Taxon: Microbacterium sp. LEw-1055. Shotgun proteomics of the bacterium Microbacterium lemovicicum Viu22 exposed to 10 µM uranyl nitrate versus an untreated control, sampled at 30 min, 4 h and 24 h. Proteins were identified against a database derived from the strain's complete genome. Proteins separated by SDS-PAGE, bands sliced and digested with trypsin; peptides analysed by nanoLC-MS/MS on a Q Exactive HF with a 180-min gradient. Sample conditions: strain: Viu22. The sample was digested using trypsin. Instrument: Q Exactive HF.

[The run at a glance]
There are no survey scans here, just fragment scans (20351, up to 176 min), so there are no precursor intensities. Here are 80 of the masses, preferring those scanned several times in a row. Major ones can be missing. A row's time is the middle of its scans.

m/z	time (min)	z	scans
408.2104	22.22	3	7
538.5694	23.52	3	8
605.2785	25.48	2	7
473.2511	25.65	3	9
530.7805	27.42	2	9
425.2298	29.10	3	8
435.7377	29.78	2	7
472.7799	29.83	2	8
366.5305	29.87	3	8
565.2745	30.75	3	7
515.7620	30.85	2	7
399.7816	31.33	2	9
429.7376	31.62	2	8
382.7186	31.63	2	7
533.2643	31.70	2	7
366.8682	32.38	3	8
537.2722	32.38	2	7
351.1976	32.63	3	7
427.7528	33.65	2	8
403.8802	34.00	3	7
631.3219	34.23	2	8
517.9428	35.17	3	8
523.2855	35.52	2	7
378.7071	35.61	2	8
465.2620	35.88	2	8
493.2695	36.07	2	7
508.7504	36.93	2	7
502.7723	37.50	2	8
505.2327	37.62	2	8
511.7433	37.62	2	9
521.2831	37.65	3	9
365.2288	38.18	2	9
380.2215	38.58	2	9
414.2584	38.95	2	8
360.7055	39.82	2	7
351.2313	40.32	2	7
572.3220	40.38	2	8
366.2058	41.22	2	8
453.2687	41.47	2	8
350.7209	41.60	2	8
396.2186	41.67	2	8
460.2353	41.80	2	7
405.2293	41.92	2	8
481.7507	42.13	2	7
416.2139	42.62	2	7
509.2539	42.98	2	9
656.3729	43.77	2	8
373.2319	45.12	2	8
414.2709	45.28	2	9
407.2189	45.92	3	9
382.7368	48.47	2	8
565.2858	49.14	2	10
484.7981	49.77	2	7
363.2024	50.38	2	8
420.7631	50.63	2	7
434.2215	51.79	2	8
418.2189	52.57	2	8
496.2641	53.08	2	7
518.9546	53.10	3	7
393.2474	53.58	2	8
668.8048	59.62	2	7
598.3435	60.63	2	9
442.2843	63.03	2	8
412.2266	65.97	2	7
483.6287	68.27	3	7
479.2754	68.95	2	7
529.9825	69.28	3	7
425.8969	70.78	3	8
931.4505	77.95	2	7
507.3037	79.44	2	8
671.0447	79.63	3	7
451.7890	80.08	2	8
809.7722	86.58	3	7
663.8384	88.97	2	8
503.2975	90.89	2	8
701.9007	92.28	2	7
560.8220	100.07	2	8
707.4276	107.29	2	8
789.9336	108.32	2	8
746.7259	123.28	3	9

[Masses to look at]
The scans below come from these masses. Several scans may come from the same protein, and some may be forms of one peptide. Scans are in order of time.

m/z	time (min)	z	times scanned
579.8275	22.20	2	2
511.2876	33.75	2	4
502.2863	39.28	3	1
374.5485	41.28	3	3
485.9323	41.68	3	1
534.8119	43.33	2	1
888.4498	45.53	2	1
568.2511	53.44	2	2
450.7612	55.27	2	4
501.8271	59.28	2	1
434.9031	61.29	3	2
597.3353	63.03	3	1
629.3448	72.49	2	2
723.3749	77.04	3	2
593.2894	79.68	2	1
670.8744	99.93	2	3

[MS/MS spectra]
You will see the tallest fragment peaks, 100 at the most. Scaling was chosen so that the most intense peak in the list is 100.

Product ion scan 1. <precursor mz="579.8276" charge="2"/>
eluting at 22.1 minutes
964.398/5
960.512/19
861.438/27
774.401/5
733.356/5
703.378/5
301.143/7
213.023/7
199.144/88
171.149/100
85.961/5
Proposed peptide: VVVSAGDRVEK
Assignment confidence: probable, 90%
Peak assignments:
703.38,y6
774.40,y7 +A
861.44,y8 +S
960.51,y9 +V
199.14,b2 +VV
171.15,a2

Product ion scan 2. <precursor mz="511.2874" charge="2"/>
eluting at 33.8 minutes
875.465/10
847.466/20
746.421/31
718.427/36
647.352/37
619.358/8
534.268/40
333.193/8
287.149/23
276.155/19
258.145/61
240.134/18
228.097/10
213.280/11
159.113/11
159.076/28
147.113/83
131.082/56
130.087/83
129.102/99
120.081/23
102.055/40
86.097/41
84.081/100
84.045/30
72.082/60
Proposed peptide: FRTELVEK
Assignment confidence: secure, 99%
Peak assignments:
147.11,y1 +K
276.16,y2 +E
534.27,b4
647.35,b5 +L
746.42,b6 +V
875.47,b7 +E
129.10,y1-H2O
130.09,y1-NH3
258.15,y2-H2O
287.15,b2-NH3
619.36,a5
718.43,a6
847.47,a7
72.08,V immonium
84.05,E-H2O immonium
84.08,K-NH3 immonium
86.10,L/I immonium
102.06,E immonium
120.08,F immonium

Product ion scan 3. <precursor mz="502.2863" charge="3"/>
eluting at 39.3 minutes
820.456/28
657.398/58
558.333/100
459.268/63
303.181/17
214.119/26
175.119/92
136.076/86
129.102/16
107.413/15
Proposed peptide: RMKPTAYVVNVAR
Assignment confidence: probable, 90%
Peak assignments:
175.12,y1 +R
459.27,y4 +NVA
558.33,y5 +V
657.40,y6 +V
820.46,y7 +Y
214.12,int VN
136.08,Y immonium

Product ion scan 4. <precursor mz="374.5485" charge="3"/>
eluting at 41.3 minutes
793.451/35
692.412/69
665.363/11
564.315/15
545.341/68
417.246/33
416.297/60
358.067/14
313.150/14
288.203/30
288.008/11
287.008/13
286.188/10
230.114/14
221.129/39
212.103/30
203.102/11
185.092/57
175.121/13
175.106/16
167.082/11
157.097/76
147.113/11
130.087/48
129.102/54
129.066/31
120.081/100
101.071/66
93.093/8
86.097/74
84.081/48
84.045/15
Proposed peptide: VGATTFELRK
Assignment confidence: secure, 99%
Source protein: FHA domain-containing protein (MTE01_18670, A0A4Y3QLF4, Microbacterium testaceum)
Peak assignments:
147.11,y1 +K
416.30,y3 +LR
545.34,y4 +E
692.41,y5 +F
793.45,y6 +T
157.10,b2 +VG
130.09,y1-NH3
286.19,y2-NH3
129.10,a2
101.07,int GA-CO
129.07,int GA
175.11,int TT-CO
185.09,int TT-H2O
203.10,int TT
212.10,int GAT-H2O
230.11,int GAT
84.05,E-H2O immonium
84.08,K-NH3 immonium
86.10,L/I immonium
120.08,F immonium

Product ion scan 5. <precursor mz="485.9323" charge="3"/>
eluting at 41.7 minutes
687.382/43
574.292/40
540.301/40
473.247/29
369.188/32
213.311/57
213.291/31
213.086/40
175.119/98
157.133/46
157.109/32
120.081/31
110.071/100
Proposed peptide: RRPFPDLTSPNR
Assignment confidence: probable, 90%
Peak assignments:
175.12,y1 +R
473.25,y4 +SPN
574.29,y5 +T
687.38,y6 +L
157.11,b2^2 +RR
369.19,y3-NH3
540.30,b4-NH3
213.09,int PD
120.08,F immonium

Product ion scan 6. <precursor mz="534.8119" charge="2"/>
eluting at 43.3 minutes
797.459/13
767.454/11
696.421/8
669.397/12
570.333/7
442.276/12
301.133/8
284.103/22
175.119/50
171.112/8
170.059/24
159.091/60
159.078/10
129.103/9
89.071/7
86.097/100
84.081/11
Proposed peptide: ASLGAVQPAVR
Assignment confidence: secure, 99%
Peak assignments:
175.12,y1 +R
442.28,y4 +PAV
570.33,y5 +Q
669.40,y6 +V
797.46,y8 +GA
159.08,b2 +AS
171.11,int LG
86.10,L/I immonium

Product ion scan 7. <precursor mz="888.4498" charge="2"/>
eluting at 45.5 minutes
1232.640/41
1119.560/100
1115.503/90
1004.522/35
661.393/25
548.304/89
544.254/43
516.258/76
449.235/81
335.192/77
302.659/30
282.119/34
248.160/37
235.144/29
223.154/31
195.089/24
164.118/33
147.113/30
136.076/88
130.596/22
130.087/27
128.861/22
Proposed peptide: VYSGHLDSGAQIVNSTK
Assignment confidence: secure, 99%
Peak assignments:
147.11,y1 +K
248.16,y2 +T
335.19,y3 +S
449.24,y4 +N
548.30,y5 +V
661.39,y6 +I
1004.52,y10
1119.56,y11 +D
1232.64,y12 +L
544.25,b5
1115.50,b11
130.09,y1-NH3
235.14,a2
516.26,a5
195.09,int GH
282.12,int SGH
136.08,Y immonium

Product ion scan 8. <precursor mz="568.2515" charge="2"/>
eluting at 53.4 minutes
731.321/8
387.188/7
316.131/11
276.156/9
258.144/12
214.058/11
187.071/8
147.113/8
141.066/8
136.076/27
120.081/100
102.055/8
Proposed peptide: EGFAYYEEK
Assignment confidence: secure, 99%
Peak assignments:
147.11,y1 +K
276.16,y2 +E
731.32,y5 +YYE
187.07,b2 +EG
258.14,y2-H2O
387.19,y3-H2O
316.13,b3-H2O
102.06,a1
120.08,F immonium
136.08,Y immonium

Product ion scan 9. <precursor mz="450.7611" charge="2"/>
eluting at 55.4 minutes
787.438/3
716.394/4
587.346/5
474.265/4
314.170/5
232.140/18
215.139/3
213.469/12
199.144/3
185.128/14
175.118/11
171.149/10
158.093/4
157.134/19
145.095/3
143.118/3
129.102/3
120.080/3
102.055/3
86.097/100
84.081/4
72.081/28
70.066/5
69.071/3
Proposed peptide: IAELLEGR
Assignment confidence: secure, 99%
Peak assignments:
175.12,y1 +R
232.14,y2 +G
474.27,y4 +LE
587.35,y5 +L
716.39,y6 +E
787.44,y7 +A
185.13,b2 +IA
314.17,b3 +E
158.09,y1-NH3
157.13,a2
86.10,L/I immonium
102.06,E immonium

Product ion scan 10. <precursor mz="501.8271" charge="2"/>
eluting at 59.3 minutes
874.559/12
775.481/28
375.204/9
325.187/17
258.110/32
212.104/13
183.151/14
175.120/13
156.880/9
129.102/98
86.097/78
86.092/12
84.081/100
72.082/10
Proposed peptide: KVQFVILR
Assignment confidence: probable, 90%
Peak assignments:
175.12,y1 +R
775.48,y6
874.56,y7 +V
375.20,int VQF
72.08,V immonium
84.08,K-NH3 immonium
86.10,L/I immonium

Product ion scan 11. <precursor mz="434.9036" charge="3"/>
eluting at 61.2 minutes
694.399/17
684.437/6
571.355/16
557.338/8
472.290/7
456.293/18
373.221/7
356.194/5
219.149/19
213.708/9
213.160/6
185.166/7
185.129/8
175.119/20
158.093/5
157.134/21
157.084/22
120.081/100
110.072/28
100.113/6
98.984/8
Proposed peptide: VFGGTFHTPAIR
Assignment confidence: probable, 90%
Peak assignments:
175.12,y1 +R
456.29,y4 +PAI
557.34,y5 +T
694.40,y6 +H
158.09,y1-NH3
219.15,a2
110.07,H immonium
120.08,F immonium
Looks chimeric with: ALIVVPTR (2+, m/z 434.78): b2 185.13, y3 373.22, y4 472.29, y5 571.36, y6 684.44

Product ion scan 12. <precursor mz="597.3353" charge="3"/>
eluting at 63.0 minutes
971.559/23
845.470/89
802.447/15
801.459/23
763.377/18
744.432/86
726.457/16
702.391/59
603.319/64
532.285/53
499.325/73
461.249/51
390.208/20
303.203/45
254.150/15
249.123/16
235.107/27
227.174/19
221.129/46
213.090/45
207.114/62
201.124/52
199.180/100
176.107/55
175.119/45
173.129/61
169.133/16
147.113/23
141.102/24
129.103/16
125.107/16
Proposed peptide: LLPATEGHGIVVAAATGGR
Assignment confidence: secure, 99%
Peak assignments:
175.12,y1 +R
390.21,y4 +TGG
461.25,y5 +A
532.29,y6 +A
603.32,y7 +A
702.39,y8 +V
801.46,y9 +V
971.56,y11 +GI
227.17,b2 +LL
199.18,a2

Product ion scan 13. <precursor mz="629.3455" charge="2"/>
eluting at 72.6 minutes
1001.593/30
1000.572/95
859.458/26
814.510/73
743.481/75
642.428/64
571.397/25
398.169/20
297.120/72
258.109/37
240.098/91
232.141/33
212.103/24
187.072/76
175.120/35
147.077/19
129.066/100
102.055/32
Proposed peptide: EQGEATALLLGR
Assignment confidence: secure, 99%
Peak assignments:
175.12,y1 +R
232.14,y2 +G
571.40,y5 +LLL
642.43,y6 +A
743.48,y7 +T
814.51,y8 +A
1000.57,y10 +GE
258.11,b2 +EQ
240.10,b2-H2O
297.12,b3-H2O
102.06,a1
187.07,int GE

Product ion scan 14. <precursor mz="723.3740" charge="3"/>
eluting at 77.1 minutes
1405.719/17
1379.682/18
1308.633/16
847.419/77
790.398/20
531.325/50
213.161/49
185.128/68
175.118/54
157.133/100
Proposed peptide: LAAGEPLHAAYNLGSGDGLSVR
Assignment confidence: probable, 90%
Peak assignments:
175.12,y1 +R
531.33,y5
790.40,y8 +SGD
847.42,y9 +G
1308.63,y13
1379.68,y14 +A
185.13,b2 +LA
157.13,a2

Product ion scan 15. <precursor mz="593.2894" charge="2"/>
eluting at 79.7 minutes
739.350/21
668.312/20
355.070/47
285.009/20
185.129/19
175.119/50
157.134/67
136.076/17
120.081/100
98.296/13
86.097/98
Proposed peptide: ALFDAGLYC[Carbamidomethyl]R
Assignment confidence: probable, 90%
Source protein: Aspartate aminotransferase family protein (DC432_02680, A0A2T7WWC9, Microbacterium testaceum)
Peak assignments:
175.12,y1 +R
668.31,y5
739.35,y6 +A
185.13,b2 +AL
157.13,a2
86.10,L/I immonium
120.08,F immonium
136.08,Y immonium

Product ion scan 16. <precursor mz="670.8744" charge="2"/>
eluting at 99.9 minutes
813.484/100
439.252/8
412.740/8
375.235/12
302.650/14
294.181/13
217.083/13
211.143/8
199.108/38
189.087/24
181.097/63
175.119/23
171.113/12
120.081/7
Proposed peptide: SEPTLPILDLSR
Assignment confidence: probable, 90%
Peak assignments:
175.12,y1 +R
375.24,y3 +LS
813.48,y7
217.08,b2 +SE
189.09,a2
171.11,int PT-CO
181.10,int PT-H2O
199.11,int PT
211.14,int LP
439.25,int PILD

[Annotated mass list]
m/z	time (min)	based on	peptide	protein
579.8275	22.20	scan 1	VVVSAGDRVEK	-
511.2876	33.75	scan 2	FRTELVEK	-
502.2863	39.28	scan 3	RMKPTAYVVNVAR	-
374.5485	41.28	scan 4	VGATTFELRK	FHA domain-containing protein (A0A4Y3QLF4)
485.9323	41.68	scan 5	RRPFPDLTSPNR	-
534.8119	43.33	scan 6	ASLGAVQPAVR	-
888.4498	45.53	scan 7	VYSGHLDSGAQIVNSTK	-
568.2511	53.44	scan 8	EGFAYYEEK	-
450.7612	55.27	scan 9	IAELLEGR	-
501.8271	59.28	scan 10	KVQFVILR	-
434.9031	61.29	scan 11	VFGGTFHTPAIR	-
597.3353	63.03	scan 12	LLPATEGHGIVVAAATGGR	-
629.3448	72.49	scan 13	EQGEATALLLGR	-
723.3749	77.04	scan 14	LAAGEPLHAAYNLGSGDGLSVR	-
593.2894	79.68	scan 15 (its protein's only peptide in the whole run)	ALFDAGLYC[Carbamidomethyl]R	Aspartate aminotransferase family protein (A0A2T7WWC9) (rests on one peptide)
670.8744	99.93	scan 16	SEPTLPILDLSR	-